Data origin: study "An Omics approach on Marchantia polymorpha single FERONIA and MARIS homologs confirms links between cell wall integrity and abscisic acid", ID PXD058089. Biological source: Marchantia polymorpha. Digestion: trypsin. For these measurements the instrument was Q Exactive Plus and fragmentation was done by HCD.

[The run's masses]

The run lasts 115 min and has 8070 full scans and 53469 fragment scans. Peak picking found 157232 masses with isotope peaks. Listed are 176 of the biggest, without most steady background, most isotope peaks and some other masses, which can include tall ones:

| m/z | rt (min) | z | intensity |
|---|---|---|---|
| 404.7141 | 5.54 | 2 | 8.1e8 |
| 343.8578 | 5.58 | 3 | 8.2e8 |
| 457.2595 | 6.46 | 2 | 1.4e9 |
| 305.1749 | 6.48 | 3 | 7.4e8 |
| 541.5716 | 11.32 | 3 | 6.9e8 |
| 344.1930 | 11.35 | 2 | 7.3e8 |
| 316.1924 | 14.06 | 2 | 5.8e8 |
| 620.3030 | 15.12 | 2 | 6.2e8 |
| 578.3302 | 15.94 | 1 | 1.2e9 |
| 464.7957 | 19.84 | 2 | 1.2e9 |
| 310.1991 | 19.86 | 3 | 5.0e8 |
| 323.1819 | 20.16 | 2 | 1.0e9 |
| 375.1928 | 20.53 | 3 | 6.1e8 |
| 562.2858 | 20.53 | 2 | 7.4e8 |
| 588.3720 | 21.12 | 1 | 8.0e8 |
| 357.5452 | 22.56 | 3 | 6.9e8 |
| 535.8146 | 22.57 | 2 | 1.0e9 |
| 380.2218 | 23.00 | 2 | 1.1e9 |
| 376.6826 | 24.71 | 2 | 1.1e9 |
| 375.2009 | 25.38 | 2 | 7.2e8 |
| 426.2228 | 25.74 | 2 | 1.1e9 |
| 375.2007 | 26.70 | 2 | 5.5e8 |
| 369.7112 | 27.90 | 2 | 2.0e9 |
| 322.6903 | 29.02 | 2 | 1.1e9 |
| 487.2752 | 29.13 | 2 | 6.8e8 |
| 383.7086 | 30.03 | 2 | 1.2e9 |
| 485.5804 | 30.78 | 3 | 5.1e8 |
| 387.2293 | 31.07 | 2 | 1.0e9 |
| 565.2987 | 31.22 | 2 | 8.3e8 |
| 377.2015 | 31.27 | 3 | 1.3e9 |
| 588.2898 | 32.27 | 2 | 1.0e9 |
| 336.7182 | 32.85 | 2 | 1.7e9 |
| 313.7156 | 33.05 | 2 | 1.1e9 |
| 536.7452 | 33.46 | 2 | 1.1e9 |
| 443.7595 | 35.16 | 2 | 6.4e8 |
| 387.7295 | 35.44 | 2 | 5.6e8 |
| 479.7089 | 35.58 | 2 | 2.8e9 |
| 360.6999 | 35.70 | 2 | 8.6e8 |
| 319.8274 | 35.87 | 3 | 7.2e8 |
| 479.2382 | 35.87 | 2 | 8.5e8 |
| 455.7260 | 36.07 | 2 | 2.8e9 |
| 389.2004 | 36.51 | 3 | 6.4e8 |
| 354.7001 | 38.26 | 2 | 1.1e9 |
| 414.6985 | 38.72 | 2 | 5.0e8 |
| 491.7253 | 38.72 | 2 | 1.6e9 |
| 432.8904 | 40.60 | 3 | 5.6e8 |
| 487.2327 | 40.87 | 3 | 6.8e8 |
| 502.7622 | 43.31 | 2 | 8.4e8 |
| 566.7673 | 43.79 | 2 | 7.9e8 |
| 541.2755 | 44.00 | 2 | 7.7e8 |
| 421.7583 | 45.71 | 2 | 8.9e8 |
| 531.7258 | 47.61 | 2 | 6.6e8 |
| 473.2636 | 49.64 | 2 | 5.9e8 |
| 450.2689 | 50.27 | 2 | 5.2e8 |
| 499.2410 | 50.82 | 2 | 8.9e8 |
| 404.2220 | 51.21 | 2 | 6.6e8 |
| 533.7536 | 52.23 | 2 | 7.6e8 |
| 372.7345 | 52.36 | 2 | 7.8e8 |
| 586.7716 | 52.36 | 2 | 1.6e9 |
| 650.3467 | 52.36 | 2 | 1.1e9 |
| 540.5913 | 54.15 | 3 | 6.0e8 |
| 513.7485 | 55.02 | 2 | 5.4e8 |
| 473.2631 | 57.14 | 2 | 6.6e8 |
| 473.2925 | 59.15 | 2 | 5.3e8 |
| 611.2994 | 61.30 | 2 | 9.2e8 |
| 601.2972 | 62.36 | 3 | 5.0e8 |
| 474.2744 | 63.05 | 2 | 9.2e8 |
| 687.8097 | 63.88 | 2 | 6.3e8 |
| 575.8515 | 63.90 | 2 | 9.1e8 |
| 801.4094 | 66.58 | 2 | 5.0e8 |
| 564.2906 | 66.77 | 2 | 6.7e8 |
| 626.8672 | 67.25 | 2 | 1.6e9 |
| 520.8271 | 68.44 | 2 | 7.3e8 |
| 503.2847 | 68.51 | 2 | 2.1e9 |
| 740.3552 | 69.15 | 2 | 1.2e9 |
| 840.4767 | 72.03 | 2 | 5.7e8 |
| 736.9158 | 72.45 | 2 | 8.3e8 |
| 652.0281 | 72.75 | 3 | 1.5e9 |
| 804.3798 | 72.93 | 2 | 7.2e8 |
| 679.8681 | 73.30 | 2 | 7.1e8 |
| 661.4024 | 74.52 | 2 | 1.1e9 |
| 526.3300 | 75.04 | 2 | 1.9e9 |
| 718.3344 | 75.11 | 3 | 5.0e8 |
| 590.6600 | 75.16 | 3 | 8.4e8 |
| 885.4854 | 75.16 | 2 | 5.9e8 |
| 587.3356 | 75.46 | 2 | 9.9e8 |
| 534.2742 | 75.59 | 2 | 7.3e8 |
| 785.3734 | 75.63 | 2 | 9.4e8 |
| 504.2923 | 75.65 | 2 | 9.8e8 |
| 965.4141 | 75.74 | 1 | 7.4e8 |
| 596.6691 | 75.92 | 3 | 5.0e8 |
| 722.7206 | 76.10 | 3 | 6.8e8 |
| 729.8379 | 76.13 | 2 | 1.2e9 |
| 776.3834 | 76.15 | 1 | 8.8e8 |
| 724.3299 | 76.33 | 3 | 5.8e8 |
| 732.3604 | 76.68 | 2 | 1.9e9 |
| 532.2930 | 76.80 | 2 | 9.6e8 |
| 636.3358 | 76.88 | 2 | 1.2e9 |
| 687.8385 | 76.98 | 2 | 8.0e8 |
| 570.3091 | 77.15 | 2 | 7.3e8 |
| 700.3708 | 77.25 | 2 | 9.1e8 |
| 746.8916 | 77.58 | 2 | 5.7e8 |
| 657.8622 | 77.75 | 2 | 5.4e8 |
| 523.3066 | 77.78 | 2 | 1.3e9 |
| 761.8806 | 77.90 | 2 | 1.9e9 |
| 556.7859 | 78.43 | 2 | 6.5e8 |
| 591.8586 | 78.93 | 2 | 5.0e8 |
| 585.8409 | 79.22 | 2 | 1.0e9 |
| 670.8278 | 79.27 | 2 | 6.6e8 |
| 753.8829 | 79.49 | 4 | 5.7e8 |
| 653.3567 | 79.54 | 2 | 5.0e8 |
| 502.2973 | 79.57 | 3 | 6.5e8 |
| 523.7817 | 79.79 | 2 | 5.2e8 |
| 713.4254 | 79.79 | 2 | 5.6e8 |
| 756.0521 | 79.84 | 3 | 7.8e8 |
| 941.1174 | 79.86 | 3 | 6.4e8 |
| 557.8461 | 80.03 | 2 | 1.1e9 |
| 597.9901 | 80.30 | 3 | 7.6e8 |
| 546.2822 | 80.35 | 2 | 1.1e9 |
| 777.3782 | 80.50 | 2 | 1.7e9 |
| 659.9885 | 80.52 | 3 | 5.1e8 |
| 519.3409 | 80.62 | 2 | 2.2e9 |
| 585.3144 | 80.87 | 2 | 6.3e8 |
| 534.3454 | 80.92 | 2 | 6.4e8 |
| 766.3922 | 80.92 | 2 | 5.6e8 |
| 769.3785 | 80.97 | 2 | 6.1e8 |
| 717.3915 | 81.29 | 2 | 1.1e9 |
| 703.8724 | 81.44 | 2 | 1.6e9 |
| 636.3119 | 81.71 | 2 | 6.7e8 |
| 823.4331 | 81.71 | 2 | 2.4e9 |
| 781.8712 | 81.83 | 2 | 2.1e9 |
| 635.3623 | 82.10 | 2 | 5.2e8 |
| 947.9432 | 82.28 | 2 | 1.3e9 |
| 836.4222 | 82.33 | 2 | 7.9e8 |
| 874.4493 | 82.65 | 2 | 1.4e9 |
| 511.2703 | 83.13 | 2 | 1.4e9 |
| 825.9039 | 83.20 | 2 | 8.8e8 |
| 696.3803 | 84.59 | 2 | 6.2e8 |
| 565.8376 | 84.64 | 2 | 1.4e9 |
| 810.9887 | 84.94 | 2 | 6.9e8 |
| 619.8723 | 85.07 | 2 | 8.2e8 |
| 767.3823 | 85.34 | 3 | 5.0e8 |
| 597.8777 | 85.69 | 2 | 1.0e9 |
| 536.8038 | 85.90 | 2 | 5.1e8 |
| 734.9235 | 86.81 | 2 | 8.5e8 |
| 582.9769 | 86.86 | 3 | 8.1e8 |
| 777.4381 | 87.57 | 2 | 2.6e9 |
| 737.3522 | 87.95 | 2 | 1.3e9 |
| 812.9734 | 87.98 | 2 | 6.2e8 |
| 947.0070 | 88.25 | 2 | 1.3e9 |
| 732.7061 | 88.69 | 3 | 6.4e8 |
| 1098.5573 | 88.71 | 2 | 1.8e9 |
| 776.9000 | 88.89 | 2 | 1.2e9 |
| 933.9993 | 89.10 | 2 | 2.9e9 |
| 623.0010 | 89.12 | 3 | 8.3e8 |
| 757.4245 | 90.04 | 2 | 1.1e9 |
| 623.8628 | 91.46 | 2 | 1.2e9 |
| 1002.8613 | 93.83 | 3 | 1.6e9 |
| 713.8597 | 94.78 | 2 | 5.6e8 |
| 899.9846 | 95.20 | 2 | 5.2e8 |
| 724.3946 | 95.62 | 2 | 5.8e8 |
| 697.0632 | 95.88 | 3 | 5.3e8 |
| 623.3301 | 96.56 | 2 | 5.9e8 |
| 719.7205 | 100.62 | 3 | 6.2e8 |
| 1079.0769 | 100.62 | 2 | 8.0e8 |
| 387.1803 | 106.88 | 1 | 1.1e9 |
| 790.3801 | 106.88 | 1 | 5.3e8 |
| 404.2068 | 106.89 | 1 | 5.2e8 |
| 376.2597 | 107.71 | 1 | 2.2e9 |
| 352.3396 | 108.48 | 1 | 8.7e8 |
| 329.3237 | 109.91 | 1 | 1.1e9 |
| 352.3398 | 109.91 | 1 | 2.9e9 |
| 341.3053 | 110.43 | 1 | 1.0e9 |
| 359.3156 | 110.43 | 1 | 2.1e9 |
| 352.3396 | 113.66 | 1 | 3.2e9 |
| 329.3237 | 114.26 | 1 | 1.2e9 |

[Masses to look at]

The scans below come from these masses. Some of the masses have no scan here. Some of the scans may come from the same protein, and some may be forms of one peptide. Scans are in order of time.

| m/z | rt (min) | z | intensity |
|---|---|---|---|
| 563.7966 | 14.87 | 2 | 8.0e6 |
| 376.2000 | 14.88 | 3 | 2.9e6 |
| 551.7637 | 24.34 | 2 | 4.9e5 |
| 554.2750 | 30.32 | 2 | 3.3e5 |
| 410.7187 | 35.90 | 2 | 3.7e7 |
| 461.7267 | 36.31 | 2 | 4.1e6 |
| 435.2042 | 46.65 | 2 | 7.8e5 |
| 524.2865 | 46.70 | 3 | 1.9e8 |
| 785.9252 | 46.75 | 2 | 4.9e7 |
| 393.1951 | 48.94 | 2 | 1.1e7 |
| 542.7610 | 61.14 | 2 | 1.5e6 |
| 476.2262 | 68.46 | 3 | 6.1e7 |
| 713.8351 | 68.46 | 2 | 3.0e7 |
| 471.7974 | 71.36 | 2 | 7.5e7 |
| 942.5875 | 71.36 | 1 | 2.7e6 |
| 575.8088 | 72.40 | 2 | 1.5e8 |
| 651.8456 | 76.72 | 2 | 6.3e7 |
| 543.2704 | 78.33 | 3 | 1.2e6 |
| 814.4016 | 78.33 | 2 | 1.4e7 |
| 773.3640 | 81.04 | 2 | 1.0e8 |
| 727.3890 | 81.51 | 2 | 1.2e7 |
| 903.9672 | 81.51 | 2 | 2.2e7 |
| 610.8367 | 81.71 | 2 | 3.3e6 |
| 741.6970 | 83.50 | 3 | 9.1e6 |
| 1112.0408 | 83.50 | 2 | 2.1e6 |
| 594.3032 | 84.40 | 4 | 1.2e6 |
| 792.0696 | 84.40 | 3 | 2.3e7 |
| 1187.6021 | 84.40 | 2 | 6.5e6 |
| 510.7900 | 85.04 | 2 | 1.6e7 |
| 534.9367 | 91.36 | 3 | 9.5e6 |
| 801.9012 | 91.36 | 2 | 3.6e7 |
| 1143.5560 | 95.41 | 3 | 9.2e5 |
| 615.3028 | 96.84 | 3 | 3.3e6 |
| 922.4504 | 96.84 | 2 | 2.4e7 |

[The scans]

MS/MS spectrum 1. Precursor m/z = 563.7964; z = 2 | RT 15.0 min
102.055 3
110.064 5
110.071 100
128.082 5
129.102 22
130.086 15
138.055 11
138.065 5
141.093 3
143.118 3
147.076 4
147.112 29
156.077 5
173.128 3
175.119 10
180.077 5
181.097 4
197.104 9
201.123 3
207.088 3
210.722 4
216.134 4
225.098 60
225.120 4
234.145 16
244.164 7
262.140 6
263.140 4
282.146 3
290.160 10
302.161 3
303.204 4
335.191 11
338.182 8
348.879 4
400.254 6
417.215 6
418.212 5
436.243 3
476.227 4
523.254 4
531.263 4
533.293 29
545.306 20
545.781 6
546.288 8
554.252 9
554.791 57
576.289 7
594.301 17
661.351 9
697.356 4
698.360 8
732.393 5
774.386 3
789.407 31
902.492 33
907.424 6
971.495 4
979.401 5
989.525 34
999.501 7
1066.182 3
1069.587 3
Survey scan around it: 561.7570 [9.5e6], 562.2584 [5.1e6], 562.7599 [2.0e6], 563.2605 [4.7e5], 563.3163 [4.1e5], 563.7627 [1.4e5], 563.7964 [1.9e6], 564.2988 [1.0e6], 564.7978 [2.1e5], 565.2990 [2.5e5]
Peak assignments: 147.11 y1+, 234.15 y2+, 335.19 y3+, 436.24 y4+, 533.29 y5+, 661.35 y7+, 732.39 y8+, 789.41 y9+, 902.49 y10+, 989.53 y11+, 225.10 b2+, 338.18 b3+, 594.30 b7+, 129.10 y1-H2O+, 130.09 y1-NH3+, 216.13 y2-H2O+, 207.09 b2-H2O+, 576.29 b7-H2O+, 774.39 b9-H2O+, 197.10 a2+, 554.79 precursor-H2O++, 173.13 int. SL-CO, 201.12 int. SL, 110.07 imm(H)
Possible sequences:
  HSLGAGAPTTSK (confidence 99%)

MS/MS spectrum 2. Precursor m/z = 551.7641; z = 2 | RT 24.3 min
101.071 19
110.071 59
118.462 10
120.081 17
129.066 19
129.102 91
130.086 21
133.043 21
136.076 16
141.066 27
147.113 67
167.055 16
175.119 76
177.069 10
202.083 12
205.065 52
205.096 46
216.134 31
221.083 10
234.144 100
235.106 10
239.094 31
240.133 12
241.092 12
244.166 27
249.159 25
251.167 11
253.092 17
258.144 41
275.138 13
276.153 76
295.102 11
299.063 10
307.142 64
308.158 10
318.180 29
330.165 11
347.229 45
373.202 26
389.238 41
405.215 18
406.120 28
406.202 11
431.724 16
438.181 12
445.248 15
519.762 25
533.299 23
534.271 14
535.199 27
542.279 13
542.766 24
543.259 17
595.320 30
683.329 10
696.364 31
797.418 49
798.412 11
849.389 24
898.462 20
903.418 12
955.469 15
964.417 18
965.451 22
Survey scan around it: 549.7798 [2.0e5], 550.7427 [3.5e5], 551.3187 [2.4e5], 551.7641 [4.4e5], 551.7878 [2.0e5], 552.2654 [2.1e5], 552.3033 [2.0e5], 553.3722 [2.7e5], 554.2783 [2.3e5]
Peak assignments: 175.12 y1+, 595.32 y5+, 696.36 y6+, 797.42 y7+, 898.46 y8+, 205.07 b2+, 141.07 b2-CH4SO+, 177.07 a2+, 519.76 precursor-CH4SO++, 542.77 precursor-H2O++, 136.08 imm(Y)
Possible sequences:
  M[Oxidation]GTTTGYTVR (confidence 99%)

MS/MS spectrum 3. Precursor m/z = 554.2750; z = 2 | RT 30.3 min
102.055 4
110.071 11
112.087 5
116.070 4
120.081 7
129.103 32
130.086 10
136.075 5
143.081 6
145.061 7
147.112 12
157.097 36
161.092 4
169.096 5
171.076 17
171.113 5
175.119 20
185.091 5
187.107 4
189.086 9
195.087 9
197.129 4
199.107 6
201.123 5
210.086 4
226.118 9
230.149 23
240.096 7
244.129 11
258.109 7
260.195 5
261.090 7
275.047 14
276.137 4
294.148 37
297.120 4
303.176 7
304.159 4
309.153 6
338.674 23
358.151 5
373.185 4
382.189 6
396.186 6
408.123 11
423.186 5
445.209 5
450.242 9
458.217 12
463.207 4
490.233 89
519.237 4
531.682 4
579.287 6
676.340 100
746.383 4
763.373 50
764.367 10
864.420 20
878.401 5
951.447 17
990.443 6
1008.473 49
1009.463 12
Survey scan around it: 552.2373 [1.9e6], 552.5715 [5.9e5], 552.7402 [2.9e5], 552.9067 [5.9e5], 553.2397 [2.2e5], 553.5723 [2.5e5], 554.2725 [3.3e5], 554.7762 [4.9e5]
Peak assignments: 175.12 y1+, 303.18 y2+, 450.24 y3+, 579.29 y4+, 676.34 y5+, 338.67 y5++, 763.37 y6+, 382.19 y6++, 864.42 y7+, 951.45 y8+, 1008.47 y9+, 157.10 b2+, 244.13 b3+, 373.19 y6-H2O++, 226.12 b3-H2O+, 129.10 a2+, 145.06 int. GS, 161.09 int. ST-CO, 171.08 int. ST-H2O, 185.09 int. SP, 189.09 int. ST, 102.06 imm(E), 112.09 imm(R-NH3), 120.08 imm(F)
Possible sequences:
  VGSTSPEFQR (confidence 99%)

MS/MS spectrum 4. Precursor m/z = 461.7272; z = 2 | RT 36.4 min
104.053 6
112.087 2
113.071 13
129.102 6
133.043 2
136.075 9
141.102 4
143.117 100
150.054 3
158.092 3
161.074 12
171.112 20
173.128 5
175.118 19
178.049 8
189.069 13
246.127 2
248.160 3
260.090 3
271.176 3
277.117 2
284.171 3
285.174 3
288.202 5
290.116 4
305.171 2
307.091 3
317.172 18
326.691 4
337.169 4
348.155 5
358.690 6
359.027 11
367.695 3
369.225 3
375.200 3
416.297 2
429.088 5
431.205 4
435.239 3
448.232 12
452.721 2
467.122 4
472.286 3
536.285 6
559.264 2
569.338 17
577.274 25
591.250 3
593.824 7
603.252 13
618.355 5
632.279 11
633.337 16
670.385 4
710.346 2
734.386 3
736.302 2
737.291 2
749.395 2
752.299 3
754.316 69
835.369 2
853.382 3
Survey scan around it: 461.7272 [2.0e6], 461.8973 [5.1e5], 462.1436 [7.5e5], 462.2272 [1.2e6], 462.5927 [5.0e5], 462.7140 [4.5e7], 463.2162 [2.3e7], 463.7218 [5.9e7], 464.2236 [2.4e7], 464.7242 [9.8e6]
Peak assignments: 175.12 y1+, 435.24 y3+, 536.29 y4+, 633.34 y5+, 317.17 y5++, 734.39 y6+, 367.70 y6++, 189.07 b2+, 290.12 b3+, 158.09 y1-NH3+, 472.29 y4-CH4SO+, 569.34 y5-CH4SO+, 285.17 y5-CH4SO++, 670.39 y6-CH4SO+, 358.69 y6-H2O++, 161.07 a2+, 452.72 precursor-H2O++, 104.05 imm(M), 112.09 imm(R-NH3)
Possible sequences:
  GMTPTLM[Oxidation]R (confidence 95%)

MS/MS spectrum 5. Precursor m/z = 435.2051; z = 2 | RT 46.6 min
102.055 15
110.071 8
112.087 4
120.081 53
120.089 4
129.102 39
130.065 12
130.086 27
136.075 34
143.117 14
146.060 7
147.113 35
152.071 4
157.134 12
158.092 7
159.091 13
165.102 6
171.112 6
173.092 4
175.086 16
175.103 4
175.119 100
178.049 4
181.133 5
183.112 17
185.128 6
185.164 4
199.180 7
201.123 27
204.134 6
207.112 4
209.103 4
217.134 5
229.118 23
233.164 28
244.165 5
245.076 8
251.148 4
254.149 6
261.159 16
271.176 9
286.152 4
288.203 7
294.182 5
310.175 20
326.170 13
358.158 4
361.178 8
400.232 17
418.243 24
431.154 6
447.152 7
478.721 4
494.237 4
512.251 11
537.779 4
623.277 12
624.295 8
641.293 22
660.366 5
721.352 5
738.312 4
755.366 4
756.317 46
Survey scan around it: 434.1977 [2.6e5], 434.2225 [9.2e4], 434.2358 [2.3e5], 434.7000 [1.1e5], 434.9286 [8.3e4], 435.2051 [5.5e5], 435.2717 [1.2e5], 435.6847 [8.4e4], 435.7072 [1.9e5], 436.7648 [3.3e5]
Peak assignments: no assignments
Possible sequences: not identified

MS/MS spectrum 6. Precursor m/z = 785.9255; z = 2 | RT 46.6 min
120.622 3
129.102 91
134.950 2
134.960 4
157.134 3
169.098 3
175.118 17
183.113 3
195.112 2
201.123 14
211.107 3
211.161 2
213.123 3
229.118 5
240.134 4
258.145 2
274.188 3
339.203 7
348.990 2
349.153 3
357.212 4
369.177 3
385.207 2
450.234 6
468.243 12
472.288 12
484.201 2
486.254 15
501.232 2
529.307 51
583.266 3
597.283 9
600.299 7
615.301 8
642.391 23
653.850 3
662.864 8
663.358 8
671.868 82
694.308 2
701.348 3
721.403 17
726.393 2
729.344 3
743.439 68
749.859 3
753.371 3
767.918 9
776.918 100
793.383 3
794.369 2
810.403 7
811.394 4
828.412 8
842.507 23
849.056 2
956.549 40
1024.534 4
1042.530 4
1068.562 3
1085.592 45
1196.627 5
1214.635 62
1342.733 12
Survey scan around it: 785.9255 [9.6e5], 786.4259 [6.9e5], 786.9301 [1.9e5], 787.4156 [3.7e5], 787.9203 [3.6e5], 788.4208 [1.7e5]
Peak assignments: 175.12 y1+, 274.19 y2+, 472.29 y4+, 529.31 y5+, 642.39 y6+, 743.44 y7+, 842.51 y8+, 956.55 y9+, 1085.59 y10+, 1214.64 y11+, 1342.73 y12+, 671.87 y12++, 721.40 y13++, 229.12 b2+, 357.21 b3+, 486.25 b4+, 615.30 b5+, 729.34 b6+, 828.41 b7+, 1042.53 b9+, 1068.56 y10-NH3+, 662.86 y12-H2O++, 663.36 y12-NH3++, 211.11 b2-H2O+, 339.20 b3-H2O+, 468.24 b4-H2O+, 597.28 b5-H2O+, 810.40 b7-H2O+, 1024.53 b9-H2O+, 201.12 a2+, 701.35 a6+, 776.92 precursor-H2O++, 240.13 int. KE-H2O, 258.15 int. KE, 501.23 int. KEEN
Possible sequences:
  EVKEENVTLGPTVR (confidence 99%)

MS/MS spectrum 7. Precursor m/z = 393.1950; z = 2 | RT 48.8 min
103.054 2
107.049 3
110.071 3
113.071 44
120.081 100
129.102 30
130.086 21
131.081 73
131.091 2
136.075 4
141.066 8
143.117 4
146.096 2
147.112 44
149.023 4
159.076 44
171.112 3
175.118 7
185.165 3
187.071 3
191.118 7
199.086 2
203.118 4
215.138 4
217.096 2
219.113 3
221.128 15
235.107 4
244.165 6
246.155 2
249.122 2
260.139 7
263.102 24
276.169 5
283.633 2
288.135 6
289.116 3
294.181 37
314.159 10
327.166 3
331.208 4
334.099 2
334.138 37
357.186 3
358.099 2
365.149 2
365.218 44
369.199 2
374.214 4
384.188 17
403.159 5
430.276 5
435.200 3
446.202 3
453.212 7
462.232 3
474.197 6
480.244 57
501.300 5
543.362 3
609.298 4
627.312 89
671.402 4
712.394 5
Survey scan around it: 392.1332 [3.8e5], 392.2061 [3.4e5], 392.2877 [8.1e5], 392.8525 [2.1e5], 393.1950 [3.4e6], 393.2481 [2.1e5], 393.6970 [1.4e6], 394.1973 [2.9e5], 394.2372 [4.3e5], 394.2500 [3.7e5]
Peak assignments: 147.11 y1+, 294.18 y2+, 365.22 y3+, 480.24 y4+, 627.31 y5+, 314.16 y5++, 159.08 b2+, 129.10 y1-H2O+, 130.09 y1-NH3+, 276.17 y2-H2O+, 462.23 y4-H2O+, 609.30 y5-H2O+, 141.07 b2-H2O+, 288.14 b3-H2O+, 403.16 b4-H2O+, 474.20 b5-H2O+, 131.08 a2+, 384.19 precursor-H2O++, 187.07 int. DA, 191.12 int. AF-CO, 219.11 int. AF, 221.13 int. TF-CO, 235.11 int. FD-CO, 249.12 int. TF, 263.10 int. FD, 334.14 int. FDA, 120.08 imm(F), 131.09 y1-NH3+ 13C
Possible sequences:
  GTFDAFK (confidence 99%)

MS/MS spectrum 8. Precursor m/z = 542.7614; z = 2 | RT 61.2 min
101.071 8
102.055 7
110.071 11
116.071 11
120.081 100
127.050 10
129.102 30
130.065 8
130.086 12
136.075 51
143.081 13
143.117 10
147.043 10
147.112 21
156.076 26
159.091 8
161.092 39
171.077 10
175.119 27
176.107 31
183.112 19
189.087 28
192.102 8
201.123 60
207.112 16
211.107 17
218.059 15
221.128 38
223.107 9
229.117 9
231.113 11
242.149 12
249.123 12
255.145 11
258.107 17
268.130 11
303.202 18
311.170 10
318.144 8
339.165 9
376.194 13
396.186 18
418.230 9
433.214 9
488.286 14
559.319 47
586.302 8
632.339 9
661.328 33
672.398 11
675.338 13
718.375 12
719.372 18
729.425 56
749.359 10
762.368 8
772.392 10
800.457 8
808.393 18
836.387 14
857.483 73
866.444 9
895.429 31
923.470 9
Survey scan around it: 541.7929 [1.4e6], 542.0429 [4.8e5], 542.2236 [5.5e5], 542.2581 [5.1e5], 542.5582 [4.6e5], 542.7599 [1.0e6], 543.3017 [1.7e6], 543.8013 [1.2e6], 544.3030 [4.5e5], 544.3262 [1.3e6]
Peak assignments: 147.11 y1+, 303.20 y3+, 418.23 y4+, 661.33 y6+, 808.39 y7+, 895.43 y8+, 189.09 b2+, 129.10 y1-H2O+, 130.09 y1-NH3+, 586.30 y5-H2O+, 396.19 y7-NH3++, 171.08 b2-H2O+, 258.11 b3-H2O+, 161.09 a2+, 120.08 imm(F), 159.09 imm(W)
Possible sequences:
  TSSFGWDGVK picked at isotope +1 (confidence 99%)

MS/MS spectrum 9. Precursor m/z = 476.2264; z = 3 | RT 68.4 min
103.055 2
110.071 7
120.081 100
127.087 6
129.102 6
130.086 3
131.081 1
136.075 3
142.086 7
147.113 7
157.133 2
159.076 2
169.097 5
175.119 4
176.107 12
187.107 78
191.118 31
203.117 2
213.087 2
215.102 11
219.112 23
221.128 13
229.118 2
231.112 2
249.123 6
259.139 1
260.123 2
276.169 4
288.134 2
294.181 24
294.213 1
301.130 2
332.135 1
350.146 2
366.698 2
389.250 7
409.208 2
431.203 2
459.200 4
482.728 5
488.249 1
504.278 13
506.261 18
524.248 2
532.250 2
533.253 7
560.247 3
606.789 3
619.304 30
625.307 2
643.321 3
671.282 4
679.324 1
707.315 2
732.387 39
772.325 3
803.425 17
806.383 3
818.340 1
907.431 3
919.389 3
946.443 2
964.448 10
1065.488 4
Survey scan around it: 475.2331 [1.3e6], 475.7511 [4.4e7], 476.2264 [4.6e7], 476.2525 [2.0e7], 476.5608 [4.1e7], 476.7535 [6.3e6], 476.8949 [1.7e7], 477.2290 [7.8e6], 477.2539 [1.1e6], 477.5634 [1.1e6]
Peak assignments: 147.11 y1+, 294.18 y2+, 409.21 y3+, 506.26 y4+, 643.32 y5+, 806.38 y6+, 907.43 y7+, 964.45 y8+, 482.73 y8++, 1065.49 y9+, 533.25 y9++, 606.79 y10++, 215.10 b2+, 129.10 y1-H2O+, 130.09 y1-NH3+, 276.17 y2-H2O+, 488.25 y4-H2O+, 625.31 y5-H2O+, 946.44 y8-H2O+, 524.25 y9-H2O++, 187.11 a2+, 131.08 int. TG-CO, 159.08 int. TG, 213.09 int. PD, 221.13 int. FT-CO, 231.11 int. FT-H2O, 249.12 int. FT, 260.12 int. TGT, 301.13 int. YH, 350.15 int. HPD, 459.20 int. GTYH, 110.07 imm(H), 120.08 imm(F), 136.08 imm(Y)
Possible sequences:
  DVFTGTYHPDFK (confidence 99%)

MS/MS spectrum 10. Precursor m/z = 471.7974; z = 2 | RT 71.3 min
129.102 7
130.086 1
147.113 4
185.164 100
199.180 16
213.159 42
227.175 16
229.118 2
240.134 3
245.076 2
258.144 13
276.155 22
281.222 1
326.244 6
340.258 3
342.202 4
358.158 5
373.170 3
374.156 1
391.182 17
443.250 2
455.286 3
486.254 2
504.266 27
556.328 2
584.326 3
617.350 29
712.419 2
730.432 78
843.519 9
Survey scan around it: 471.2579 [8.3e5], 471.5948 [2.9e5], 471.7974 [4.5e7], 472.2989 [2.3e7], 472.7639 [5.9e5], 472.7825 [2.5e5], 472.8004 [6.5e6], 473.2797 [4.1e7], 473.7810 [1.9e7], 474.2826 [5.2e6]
Peak assignments: 147.11 y1+, 276.16 y2+, 391.18 y3+, 504.27 y4+, 617.35 y5+, 730.43 y6+, 843.52 y7+, 213.16 b2+, 326.24 b3+, 129.10 y1-H2O+, 130.09 y1-NH3+, 258.14 y2-H2O+, 373.17 y3-H2O+, 374.16 y3-NH3+, 486.25 y4-H2O+, 712.42 y6-H2O+, 185.16 a2+, 199.18 int. II-CO, 227.18 int. II, 229.12 int. LD, 245.08 int. DE, 340.26 int. IIL, 342.20 int. LLD, 358.16 int. LDE, 455.29 int. ILLD
Possible sequences:
  VIILLDEK (confidence 99%)

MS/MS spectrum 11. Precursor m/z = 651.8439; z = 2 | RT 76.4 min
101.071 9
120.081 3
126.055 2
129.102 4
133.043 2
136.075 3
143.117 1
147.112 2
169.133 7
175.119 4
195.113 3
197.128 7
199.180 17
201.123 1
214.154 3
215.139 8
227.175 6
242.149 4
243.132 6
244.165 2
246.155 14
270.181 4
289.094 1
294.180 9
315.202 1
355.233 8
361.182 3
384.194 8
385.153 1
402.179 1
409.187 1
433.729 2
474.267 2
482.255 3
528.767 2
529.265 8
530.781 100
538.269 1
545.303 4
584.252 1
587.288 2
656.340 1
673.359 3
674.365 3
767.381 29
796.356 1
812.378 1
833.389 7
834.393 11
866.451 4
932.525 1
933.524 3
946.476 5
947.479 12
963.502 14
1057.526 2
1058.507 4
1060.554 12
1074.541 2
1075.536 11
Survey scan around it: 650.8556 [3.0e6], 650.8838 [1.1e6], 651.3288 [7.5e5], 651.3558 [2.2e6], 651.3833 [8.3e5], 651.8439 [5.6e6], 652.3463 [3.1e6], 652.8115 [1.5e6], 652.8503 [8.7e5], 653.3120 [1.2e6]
Peak assignments: 175.12 y1+, 767.38 y6+, 384.19 y6++, 866.45 y7+, 433.73 y7++, 963.50 y8+, 482.26 y8++, 1060.55 y9+, 530.78 y9++, 243.13 b2+, 946.48 y8-NH3+, 215.14 a2+, 169.13 int. PV-CO, 195.11 int. PP, 197.13 int. PV, 294.18 int. PPV, 101.07 imm(Q), 120.08 imm(F), 136.08 imm(Y)
Possible sequences:
  IEPPVPFQYGR (confidence 99%)
Likely co-fragmented peptide: LIQLC[Carbamidomethyl]QALDAR [z=2] - 227.18 b2+, 246.16 y2+, 355.23 b3+, 361.18 y3+, 474.27 y4+, 545.30 y5+, 673.36 y6+, 833.39 y7+

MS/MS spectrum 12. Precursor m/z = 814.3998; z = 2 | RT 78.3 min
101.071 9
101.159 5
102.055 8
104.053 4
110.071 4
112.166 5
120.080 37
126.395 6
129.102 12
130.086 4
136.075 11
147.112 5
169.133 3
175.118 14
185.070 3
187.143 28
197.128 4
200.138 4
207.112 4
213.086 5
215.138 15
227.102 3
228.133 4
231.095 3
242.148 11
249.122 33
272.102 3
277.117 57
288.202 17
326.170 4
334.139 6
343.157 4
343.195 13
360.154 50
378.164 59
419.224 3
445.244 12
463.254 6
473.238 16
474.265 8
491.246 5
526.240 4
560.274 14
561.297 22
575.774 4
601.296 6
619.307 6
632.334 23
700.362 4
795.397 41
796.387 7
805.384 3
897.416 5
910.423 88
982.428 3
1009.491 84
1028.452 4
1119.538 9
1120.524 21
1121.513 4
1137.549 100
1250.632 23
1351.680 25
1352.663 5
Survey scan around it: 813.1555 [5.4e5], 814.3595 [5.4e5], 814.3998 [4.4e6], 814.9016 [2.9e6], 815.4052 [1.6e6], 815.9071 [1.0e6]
Peak assignments: 175.12 y1+, 288.20 y2+, 474.27 y4+, 561.30 y5+, 632.33 y6+, 795.40 y7+, 910.42 y8+, 1009.49 y9+, 1137.55 y10+, 1250.63 y11+, 1351.68 y12+, 277.12 b2+, 378.16 b3+, 491.25 b4+, 619.31 b5+, 1119.54 y10-H2O+, 1120.52 y10-NH3+, 560.27 y10-H2O++, 360.15 b3-H2O+, 473.24 b4-H2O+, 601.30 b5-H2O+, 700.36 b6-H2O+, 249.12 a2+, 463.25 a4+, 187.14 int. TI-CO, 197.13 int. TI-H2O, 200.14 int. QV-CO, 213.09 int. ET-H2O, 215.14 int. TI, 228.13 int. QV, 231.10 int. ET, 242.15 int. IQ, 343.16 int. QVD, 343.20 int. TIQ, 101.07 imm(Q), 102.06 imm(E), 120.08 imm(F), 136.08 imm(Y)
Possible sequences:
  FETIQVDYASGELR (confidence 99%)

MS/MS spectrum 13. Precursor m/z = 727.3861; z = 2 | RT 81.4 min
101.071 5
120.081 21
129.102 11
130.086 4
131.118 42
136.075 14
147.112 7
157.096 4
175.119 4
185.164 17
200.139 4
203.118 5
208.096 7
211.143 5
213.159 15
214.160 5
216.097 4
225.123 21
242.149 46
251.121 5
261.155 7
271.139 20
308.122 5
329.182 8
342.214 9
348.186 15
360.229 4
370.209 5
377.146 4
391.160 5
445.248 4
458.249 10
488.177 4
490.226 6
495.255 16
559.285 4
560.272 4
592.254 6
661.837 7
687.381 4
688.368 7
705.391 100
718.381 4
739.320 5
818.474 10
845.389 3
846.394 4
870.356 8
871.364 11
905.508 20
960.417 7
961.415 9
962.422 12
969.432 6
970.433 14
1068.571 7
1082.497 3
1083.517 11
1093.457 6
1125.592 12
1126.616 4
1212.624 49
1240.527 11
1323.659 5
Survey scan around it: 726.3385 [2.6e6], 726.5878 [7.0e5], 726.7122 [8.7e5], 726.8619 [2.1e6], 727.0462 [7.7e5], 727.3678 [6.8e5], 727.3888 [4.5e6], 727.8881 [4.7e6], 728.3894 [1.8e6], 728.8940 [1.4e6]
Peak assignments: 147.11 y1+, 261.16 y2+, 348.19 y3+, 495.26 y4+, 705.39 y6+, 818.47 y7+, 905.51 y8+, 1068.57 y9+, 1125.59 y10+, 1212.62 y11+, 242.15 b2+, 329.18 b3+, 129.10 y1-H2O+, 130.09 y1-NH3+, 687.38 y6-H2O+, 688.37 y6-NH3+, 1323.66 y12-NH3+, 661.84 y12-H2O++, 225.12 b2-NH3+, 718.38 precursor-H2O++, 211.14 int. IP, 216.10 int. QS, 308.12 int. SGY, 559.29 int. PLFSN, 101.07 imm(Q), 120.08 imm(F), 136.08 imm(Y)
Possible sequences:
  LQSGYSIPLFSNK (confidence 99%)

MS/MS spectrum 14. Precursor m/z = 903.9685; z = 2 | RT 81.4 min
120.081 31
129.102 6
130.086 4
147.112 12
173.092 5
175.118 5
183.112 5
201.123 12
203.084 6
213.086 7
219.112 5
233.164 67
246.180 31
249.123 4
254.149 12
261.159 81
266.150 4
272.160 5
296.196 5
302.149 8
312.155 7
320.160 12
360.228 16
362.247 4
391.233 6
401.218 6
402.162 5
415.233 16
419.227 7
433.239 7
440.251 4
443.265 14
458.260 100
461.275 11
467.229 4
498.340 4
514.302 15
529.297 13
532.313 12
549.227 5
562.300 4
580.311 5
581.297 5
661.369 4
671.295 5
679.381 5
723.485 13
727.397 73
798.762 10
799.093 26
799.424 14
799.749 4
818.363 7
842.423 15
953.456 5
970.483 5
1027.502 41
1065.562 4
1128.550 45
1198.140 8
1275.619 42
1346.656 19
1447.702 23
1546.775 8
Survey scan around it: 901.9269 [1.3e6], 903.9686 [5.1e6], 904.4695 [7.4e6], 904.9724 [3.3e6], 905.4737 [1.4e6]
Peak assignments: 147.11 y1+, 246.18 y2+, 458.26 y4+, 529.30 y5+, 727.40 y7+, 842.42 y8+, 970.48 y9+, 1027.50 y10+, 1128.55 y11+, 1275.62 y12+, 1346.66 y13+, 1447.70 y14+, 1546.78 y15+, 261.16 b2+, 360.23 b3+, 461.28 b4+, 532.31 b5+, 679.38 b6+, 129.10 y1-H2O+, 130.09 y1-NH3+, 440.25 y4-H2O+, 953.46 y9-NH3+, 443.27 b4-H2O+, 514.30 b5-H2O+, 661.37 b6-H2O+, 233.16 a2+, 173.09 int. TA, 183.11 int. VT-H2O, 201.12 int. VT, 213.09 int. DP, 219.11 int. AF, 249.12 int. FT, 254.15 int. VTA-H2O, 272.16 int. VTA, 302.15 int. TAF-H2O, 312.16 int. PDV, 320.16 int. TAF, 402.16 int. TGQD, 419.23 int. VTAF, 120.08 imm(F)
Possible sequences:
  FIVTAFTGQDPTAPDVK (confidence 99%)

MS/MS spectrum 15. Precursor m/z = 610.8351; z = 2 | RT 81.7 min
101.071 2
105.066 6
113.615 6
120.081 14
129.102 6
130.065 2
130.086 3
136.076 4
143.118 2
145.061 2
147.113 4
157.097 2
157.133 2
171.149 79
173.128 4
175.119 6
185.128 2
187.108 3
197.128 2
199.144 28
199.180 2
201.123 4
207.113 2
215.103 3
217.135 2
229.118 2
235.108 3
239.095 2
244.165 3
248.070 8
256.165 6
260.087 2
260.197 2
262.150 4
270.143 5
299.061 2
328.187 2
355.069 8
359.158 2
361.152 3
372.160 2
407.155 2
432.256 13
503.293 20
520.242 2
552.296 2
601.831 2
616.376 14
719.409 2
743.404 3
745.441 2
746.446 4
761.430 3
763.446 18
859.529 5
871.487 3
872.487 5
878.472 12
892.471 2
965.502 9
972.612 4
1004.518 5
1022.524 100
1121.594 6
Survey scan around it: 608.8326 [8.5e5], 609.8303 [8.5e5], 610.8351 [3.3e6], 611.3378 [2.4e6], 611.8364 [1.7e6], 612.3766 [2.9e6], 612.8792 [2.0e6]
Peak assignments: 175.12 y1+, 262.15 y2+, 432.26 y4+, 503.29 y5+, 616.38 y6+, 763.45 y7+, 878.47 y8+, 965.50 y9+, 1022.52 y10+, 1121.59 y11+, 199.14 b2+, 256.17 b3+, 745.44 y7-H2O+, 1004.52 y10-H2O+, 552.30 y11-H2O++, 171.15 a2+, 601.83 precursor-H2O++, 129.10 int. VG-CO, 145.06 int. GS, 157.10 int. VG, 157.13 int. LA-CO, 173.13 int. LS-CO, 185.13 int. LA, 201.12 int. LS, 260.09 int. GSD, 359.16 int. VGSD, 407.16 int. GSDF, 120.08 imm(F)
Possible sequences:
  VVGSDFLAGLSR (confidence 99%)

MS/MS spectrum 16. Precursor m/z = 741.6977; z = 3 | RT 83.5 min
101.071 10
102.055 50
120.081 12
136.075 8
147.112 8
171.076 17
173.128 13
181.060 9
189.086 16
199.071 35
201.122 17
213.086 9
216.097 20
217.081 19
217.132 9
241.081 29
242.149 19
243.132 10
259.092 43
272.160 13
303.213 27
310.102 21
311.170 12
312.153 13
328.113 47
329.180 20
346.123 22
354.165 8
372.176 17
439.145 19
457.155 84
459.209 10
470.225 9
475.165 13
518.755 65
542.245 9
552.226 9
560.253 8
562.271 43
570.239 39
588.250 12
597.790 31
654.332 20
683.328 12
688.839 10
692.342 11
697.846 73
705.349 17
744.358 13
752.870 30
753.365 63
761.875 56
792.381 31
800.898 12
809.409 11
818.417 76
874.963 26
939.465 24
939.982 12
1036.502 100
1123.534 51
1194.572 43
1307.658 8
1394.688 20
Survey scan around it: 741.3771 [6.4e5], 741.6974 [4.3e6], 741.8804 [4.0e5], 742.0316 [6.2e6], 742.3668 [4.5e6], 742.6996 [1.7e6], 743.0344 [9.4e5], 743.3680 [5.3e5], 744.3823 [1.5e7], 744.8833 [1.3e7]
Peak assignments: 147.11 y1+, 303.21 y2+, 705.35 y6+, 792.38 y7+, 470.23 y8++, 1036.50 y9+, 518.76 y9++, 1123.53 y10+, 562.27 y10++, 1194.57 y11+, 597.79 y11++, 1307.66 y12+, 654.33 y12++, 1394.69 y13+, 697.85 y13++, 761.88 y14++, 818.42 y15++, 874.96 y16++, 217.08 b2+, 346.12 b3+, 475.17 b4+, 588.25 b5+, 688.84 y13-H2O++, 752.87 y14-H2O++, 753.37 y14-NH3++, 809.41 y15-H2O++, 199.07 b2-H2O+, 328.11 b3-H2O+, 457.16 b4-H2O+, 570.24 b5-H2O+, 683.33 b6-H2O+, 102.06 a1+, 189.09 a2+, 560.25 a5+, 173.13 int. SL-CO, 201.12 int. SL, 216.10 int. QS, 241.08 int. EE-H2O, 242.15 int. LQ, 243.13 int. EL, 259.09 int. EE, 272.16 int. SLA, 311.17 int. LQS-H2O, 329.18 int. LQS, 354.17 int. EEL-H2O, 372.18 int. EEL, 459.21 int. SEEL, 101.07 imm(Q), 120.08 imm(F)
Possible sequences:
  ESEELLQSLASPFSGETDRK (confidence 99%)

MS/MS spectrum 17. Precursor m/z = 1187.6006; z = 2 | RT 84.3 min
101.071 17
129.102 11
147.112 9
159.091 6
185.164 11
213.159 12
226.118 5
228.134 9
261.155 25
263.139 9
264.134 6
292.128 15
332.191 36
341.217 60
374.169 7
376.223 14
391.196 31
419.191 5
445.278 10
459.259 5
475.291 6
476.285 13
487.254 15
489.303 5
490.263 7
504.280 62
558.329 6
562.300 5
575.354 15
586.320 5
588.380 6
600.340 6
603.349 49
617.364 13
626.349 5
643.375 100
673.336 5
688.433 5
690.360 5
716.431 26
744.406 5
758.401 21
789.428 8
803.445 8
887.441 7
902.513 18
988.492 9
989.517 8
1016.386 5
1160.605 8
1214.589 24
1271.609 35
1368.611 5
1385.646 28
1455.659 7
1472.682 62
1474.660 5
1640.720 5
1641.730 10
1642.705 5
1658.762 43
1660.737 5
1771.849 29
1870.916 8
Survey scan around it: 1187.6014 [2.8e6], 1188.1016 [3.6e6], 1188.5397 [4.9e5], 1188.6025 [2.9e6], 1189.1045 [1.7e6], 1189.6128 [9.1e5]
Peak assignments: 147.11 y1+, 261.16 y2+, 332.19 y3+, 445.28 y4+, 643.38 y6+, 758.40 y7+, 887.44 y8+, 988.49 y9+, 1214.59 y11+, 1271.61 y12+, 1385.65 y13+, 1472.68 y14+, 1658.76 y15+, 1771.85 y16+, 1870.92 y17+, 213.16 b2+, 341.22 b3+, 504.28 b4+, 603.35 b5+, 716.43 b6+, 902.51 b7+, 1160.61 b10+, 129.10 y1-H2O+, 626.35 y6-NH3+, 1455.66 y14-NH3+, 1641.73 y15-NH3+, 487.25 b4-NH3+, 586.32 b5-NH3+, 185.16 a2+, 476.29 a4+, 575.35 a5+, 688.43 a6+, 228.13 int. VQ, 263.14 int. YV, 264.13 int. QY-CO, 292.13 int. QY, 376.22 int. YVL, 391.20 int. VQY, 490.26 int. VQYV, 562.30 int. YVLW, 101.07 imm(Q), 159.09 imm(W)
Possible sequences:
  LVQYVLWSNGPETEDPTLANK (confidence 99%)

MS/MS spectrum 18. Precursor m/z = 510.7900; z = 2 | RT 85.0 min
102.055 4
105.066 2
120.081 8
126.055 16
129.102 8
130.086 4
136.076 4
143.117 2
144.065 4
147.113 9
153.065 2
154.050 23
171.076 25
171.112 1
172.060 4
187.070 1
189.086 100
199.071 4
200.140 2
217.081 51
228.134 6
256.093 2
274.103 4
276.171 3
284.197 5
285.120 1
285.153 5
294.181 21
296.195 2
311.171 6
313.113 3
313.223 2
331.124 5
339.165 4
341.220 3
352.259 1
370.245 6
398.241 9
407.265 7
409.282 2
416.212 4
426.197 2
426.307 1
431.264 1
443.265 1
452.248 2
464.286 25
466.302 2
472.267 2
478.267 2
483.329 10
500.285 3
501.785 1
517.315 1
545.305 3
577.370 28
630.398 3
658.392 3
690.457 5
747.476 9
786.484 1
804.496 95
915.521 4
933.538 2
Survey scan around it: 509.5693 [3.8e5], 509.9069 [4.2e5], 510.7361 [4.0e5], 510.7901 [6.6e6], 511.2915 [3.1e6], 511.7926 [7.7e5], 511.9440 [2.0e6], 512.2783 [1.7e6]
Peak assignments: 147.11 y1+, 294.18 y2+, 407.27 y3+, 464.29 y4+, 577.37 y5+, 690.46 y6+, 747.48 y7+, 804.50 y8+, 933.54 y9+, 217.08 b2+, 274.10 b3+, 331.12 b4+, 129.10 y1-H2O+, 130.09 y1-NH3+, 276.17 y2-H2O+, 915.52 y9-H2O+, 199.07 b2-H2O+, 256.09 b3-H2O+, 313.11 b4-H2O+, 426.20 b5-H2O+, 189.09 a2+, 501.79 precursor-H2O++, 143.12 int. GI-CO, 171.11 int. GI, 187.07 int. EG, 228.13 int. GGI, 284.20 int. GIL, 341.22 int. GGIL, 431.26 int. LGLF, 102.06 imm(E), 120.08 imm(F)
Possible sequences:
  SEGGILGLFK (confidence 99%)

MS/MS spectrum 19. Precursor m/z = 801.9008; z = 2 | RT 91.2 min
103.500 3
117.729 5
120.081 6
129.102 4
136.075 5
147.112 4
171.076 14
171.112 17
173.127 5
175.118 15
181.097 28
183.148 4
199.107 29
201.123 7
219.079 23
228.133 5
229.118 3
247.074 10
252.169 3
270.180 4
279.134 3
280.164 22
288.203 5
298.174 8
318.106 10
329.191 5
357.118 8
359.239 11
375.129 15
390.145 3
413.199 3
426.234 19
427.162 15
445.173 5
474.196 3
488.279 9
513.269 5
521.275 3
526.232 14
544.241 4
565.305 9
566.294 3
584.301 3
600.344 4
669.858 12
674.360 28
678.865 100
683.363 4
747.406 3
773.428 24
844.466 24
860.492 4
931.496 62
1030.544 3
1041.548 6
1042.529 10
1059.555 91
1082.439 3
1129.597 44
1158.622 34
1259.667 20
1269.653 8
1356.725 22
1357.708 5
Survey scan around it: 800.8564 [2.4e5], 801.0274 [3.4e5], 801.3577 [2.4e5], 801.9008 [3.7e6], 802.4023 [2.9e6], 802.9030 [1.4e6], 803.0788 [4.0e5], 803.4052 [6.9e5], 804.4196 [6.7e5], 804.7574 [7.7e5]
Peak assignments: 175.12 y1+, 288.20 y2+, 359.24 y3+, 488.28 y4+, 674.36 y5+, 773.43 y6+, 844.47 y7+, 931.50 y8+, 1059.56 y9+, 1158.62 y10+, 1259.67 y11+, 1356.73 y12+, 678.87 y12++, 247.07 b2+, 445.17 b4+, 544.24 b5+, 1041.55 y9-H2O+, 1042.53 y9-NH3+, 521.28 y9-H2O++, 669.86 y12-H2O++, 427.16 b4-H2O+, 526.23 b5-H2O+, 219.08 a2+, 171.11 int. AV, 173.13 int. TV-CO, 181.10 int. PT-H2O, 199.11 int. PT, 201.12 int. TV, 228.13 int. VQ, 280.16 int. PTV-H2O, 298.17 int. PTV, 426.23 int. PTVQ, 584.30 int. PTVQSA
Possible sequences:
  DMPTVQSAVWEALR (confidence 99%)

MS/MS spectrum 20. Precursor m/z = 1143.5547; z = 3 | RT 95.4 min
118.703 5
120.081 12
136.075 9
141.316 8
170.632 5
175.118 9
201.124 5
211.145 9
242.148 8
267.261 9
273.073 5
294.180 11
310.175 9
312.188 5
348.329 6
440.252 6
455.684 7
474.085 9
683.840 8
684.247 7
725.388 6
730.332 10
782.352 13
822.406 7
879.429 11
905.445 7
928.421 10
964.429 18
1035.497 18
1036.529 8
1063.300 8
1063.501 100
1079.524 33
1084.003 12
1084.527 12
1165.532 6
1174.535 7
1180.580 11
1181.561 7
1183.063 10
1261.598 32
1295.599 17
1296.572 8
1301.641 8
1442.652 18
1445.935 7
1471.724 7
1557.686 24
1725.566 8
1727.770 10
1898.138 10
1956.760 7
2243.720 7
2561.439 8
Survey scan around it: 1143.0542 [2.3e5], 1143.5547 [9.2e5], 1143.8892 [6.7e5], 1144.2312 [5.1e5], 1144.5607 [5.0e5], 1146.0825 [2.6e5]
Peak assignments: 310.18 y2+, 782.35 y6+, 1079.52 y9+, 1180.58 y10+, 1295.60 y11+, 1442.65 y12+, 1557.69 y13+, 1727.77 y15+, 928.42 y16++, 1035.50 y18++, 1084.00 y19++, 1183.06 y21++, 730.33 b6+, 964.43 b8+, 1063.50 b9+, 1261.60 b11+, 1471.72 b13+, 879.43 b16++, 1174.54 y21-NH3++, 211.15 int. PL, 294.18 int. TPL-H2O, 312.19 int. TPL, 120.08 imm(F), 136.08 imm(Y)
Possible sequences:
  DRSELESFVPTPLTQGIDFDTPTVDVEEYK picked at isotope +1 (confidence 99%)

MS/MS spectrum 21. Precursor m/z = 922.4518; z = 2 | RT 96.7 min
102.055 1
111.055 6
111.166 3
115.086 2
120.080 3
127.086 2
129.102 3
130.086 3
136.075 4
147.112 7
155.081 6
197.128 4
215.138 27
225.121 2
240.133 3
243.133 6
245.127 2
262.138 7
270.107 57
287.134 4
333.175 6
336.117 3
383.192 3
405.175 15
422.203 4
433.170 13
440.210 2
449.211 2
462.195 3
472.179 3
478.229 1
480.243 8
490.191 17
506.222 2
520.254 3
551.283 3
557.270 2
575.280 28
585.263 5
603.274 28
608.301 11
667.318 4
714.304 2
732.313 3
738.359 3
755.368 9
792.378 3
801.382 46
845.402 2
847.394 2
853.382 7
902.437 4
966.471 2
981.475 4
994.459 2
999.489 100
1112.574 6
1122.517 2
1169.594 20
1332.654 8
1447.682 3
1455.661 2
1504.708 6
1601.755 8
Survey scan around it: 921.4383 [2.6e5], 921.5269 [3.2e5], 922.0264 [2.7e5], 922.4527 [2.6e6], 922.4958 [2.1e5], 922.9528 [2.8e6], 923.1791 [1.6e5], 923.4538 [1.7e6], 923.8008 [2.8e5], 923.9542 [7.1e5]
Peak assignments: 147.11 y1+, 262.14 y2+, 333.18 y3+, 480.24 y4+, 551.28 y5+, 608.30 y6+, 755.37 y7+, 902.44 y8+, 999.49 y9+, 1112.57 y10+, 1169.59 y11+, 1332.65 y12+, 1447.68 y13+, 1504.71 y14+, 1601.76 y15+, 801.38 y15++, 243.13 b2+, 732.31 b7+, 845.40 b8+, 129.10 y1-H2O+, 130.09 y1-NH3+, 981.48 y9-H2O+, 792.38 y15-H2O++, 225.12 b2-H2O+, 714.30 b7-H2O+, 102.06 a1+, 215.14 a2+, 127.09 int. PG-CO, 155.08 int. PG, 245.13 int. PF, 270.11 int. PGD, 336.12 int. GDY, 383.19 int. IPGD, 405.18 int. AFAD, 433.17 int. PGDY, 490.19 int. PGDYG, 520.25 int. PFFGA, 603.27 int. PGDYGL, 667.32 int. PFFGAF, 120.08 imm(F), 136.08 imm(Y)
Possible sequences:
  EIPGDYGLPFFGAFADK (confidence 99%)

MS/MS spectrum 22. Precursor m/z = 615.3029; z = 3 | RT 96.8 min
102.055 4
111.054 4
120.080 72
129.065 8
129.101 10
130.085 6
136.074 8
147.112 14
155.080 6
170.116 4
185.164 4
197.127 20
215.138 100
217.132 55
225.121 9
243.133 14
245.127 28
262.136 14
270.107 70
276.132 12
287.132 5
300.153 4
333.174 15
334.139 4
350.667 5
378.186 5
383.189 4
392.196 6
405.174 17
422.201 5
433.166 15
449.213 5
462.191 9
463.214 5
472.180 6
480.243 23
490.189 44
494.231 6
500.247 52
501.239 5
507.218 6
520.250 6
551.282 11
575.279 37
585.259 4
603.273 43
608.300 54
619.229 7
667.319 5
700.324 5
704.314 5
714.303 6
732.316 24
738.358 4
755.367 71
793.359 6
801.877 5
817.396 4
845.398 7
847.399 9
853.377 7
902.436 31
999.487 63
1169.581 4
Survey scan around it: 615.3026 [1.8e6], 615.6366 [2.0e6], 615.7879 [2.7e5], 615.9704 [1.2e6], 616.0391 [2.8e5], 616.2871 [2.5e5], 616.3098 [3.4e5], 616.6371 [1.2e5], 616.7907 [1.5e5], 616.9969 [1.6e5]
Same neutral mass as scan 21, at another charge and at about the same time. The peaks in common include scan 21's y3+, y4+, y5+, y6+, y7+, y8+, y9+ and y11+.
Peak assignments: 147.11 y1+, 262.14 y2+, 333.17 y3+, 480.24 y4+, 551.28 y5+, 608.30 y6+, 755.37 y7+, 378.19 y7++, 902.44 y8+, 999.49 y9+, 500.25 y9++, 1169.58 y11+, 243.13 b2+, 732.32 b7+, 845.40 b8+, 129.10 y1-H2O+, 130.09 y1-NH3+, 463.21 y4-NH3+, 225.12 b2-H2O+, 714.30 b7-H2O+, 102.06 a1+, 215.14 a2+, 129.07 int. GA, 155.08 int. PG, 217.13 int. PF-CO, 245.13 int. PF, 270.11 int. PGD, 276.13 int. FGA, 334.14 int. FAD, 383.19 int. IPGD, 392.20 int. PFF, 405.17 int. AFAD, 433.17 int. PGDY, 449.21 int. PFFG, 490.19 int. PGDYG, 520.25 int. PFFGA, 603.27 int. PGDYGL, 667.32 int. PFFGAF, 120.08 imm(F), 136.07 imm(Y)
Possible sequences:
  EIPGDYGLPFFGAFADK (confidence 99%)

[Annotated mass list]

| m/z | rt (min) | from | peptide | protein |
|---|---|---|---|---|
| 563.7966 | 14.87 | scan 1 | HSLGAGAPTTSK | Allene oxide synthase (A0A176VJS1) |
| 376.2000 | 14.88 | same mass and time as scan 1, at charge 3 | HSLGAGAPTTSK | Allene oxide synthase (A0A176VJS1) |
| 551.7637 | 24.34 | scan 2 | M[Oxidation]GTTTGYTVR | rpl23 |
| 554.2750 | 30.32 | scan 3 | VGSTSPEFQR | Allene oxide synthase (A0A176VJS1) |
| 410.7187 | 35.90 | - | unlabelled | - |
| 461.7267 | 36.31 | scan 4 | GMTPTLM[Oxidation]R | Mitochondrial carnitine/acylcarnitine carrier-like protein (A0AAF6C0K1) |
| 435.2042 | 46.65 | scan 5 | unlabelled | - |
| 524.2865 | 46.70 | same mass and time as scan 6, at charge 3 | EVKEENVTLGPTVR | 40S ribosomal protein S14 (A0A176W3G3) |
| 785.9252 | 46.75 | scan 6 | EVKEENVTLGPTVR | 40S ribosomal protein S14 (A0A176W3G3) |
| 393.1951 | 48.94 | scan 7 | GTFDAFK | Mitochondrial carnitine/acylcarnitine carrier-like protein (A0AAF6C0K1) |
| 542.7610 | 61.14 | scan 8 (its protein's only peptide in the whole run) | TSSFGWDGVK picked at isotope +1 | Uncharacterized protein (A0A176VGH4) (rests on one peptide) |
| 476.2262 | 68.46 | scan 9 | DVFTGTYHPDFK | Allene oxide synthase (A0A176VJS1) |
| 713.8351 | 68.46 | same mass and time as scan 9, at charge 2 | DVFTGTYHPDFK | Allene oxide synthase (A0A176VJS1) |
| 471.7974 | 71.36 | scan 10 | VIILLDEK | Allene oxide synthase (A0A176VJS1) |
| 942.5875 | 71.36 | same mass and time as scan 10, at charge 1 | VIILLDEK | Allene oxide synthase (A0A176VJS1) |
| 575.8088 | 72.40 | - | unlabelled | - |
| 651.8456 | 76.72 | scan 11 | IEPPVPFQYGR | Allene oxide synthase (A0A176VJS1) |
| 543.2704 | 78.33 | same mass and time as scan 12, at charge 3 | FETIQVDYASGELR | Allene oxide synthase (A0A176VJS1) |
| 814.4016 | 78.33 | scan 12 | FETIQVDYASGELR | Allene oxide synthase (A0A176VJS1) |
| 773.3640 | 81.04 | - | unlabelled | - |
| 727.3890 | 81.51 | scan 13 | LQSGYSIPLFSNK | rpl23 |
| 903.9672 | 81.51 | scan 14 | FIVTAFTGQDPTAPDVK | Allene oxide synthase (A0A176VJS1) |
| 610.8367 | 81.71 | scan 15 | VVGSDFLAGLSR | Thiaminase-2/PQQC domain-containing protein (A0A176W5G4) |
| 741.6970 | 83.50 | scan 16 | ESEELLQSLASPFSGETDRK | Thiaminase-2/PQQC domain-containing protein (A0A176W5G4) |
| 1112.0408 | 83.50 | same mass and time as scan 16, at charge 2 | ESEELLQSLASPFSGETDRK | Thiaminase-2/PQQC domain-containing protein (A0A176W5G4) |
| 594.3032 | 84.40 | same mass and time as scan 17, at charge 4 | LVQYVLWSNGPETEDPTLANK | Allene oxide synthase (A0A176VJS1) |
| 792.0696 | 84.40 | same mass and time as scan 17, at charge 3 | LVQYVLWSNGPETEDPTLANK | Allene oxide synthase (A0A176VJS1) |
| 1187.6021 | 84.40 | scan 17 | LVQYVLWSNGPETEDPTLANK | Allene oxide synthase (A0A176VJS1) |
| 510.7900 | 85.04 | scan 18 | SEGGILGLFK | Mitochondrial carnitine/acylcarnitine carrier-like protein (A0AAF6C0K1) |
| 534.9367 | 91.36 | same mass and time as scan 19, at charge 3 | DMPTVQSAVWEALR | Allene oxide synthase (A0A176VJS1) |
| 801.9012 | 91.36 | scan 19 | DMPTVQSAVWEALR | Allene oxide synthase (A0A176VJS1) |
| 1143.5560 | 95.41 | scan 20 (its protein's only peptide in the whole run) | DRSELESFVPTPLTQGIDFDTPTVDVEEYK picked at isotope +1 | Uncharacterized protein (A0A176VGH4) (rests on one peptide) |
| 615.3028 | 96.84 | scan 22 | EIPGDYGLPFFGAFADK | Allene oxide synthase (A0A176VJS1) |
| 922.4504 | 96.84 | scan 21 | EIPGDYGLPFFGAFADK | Allene oxide synthase (A0A176VJS1) |

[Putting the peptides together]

- Scans 1, 3, 9, 10, 11, 12, 14, 17, 19, 21 and 22: 10 peptides of Allene oxide synthase (AXG93_1748s1120, A0A176VJS1). These scans cover residues 85-101, 142-149, 164-175, 249-277, 376-385, 408-432, 487-507 and 530-543 of its 619 residues.
- Scans 2 and 13: 2 peptides of Large ribosomal subunit protein uL23c (rpl23, A0A2Z6DTB6). These scans cover residues 62-71 and 79-91 of its 91 residues.
- Scans 4, 7 and 18: 3 peptides of Mitochondrial carnitine/acylcarnitine carrier-like protein (Mp_7g16920, A0AAF6C0K1). These scans cover residues 183-200 and 270-276 of its 317 residues.
- Scans 8 and 20: 2 peptides of Uncharacterized protein (AXG93_2584s1320, A0A176VGH4). These scans cover residues 355-384 and 1529-1538 of its 1748 residues.
- Scans 15 and 16: 2 peptides of Thiaminase-2/PQQC domain-containing protein (AXG93_3911s1280, A0A176W5G4). These scans cover residues 344-363 and 495-506 of its 729 residues.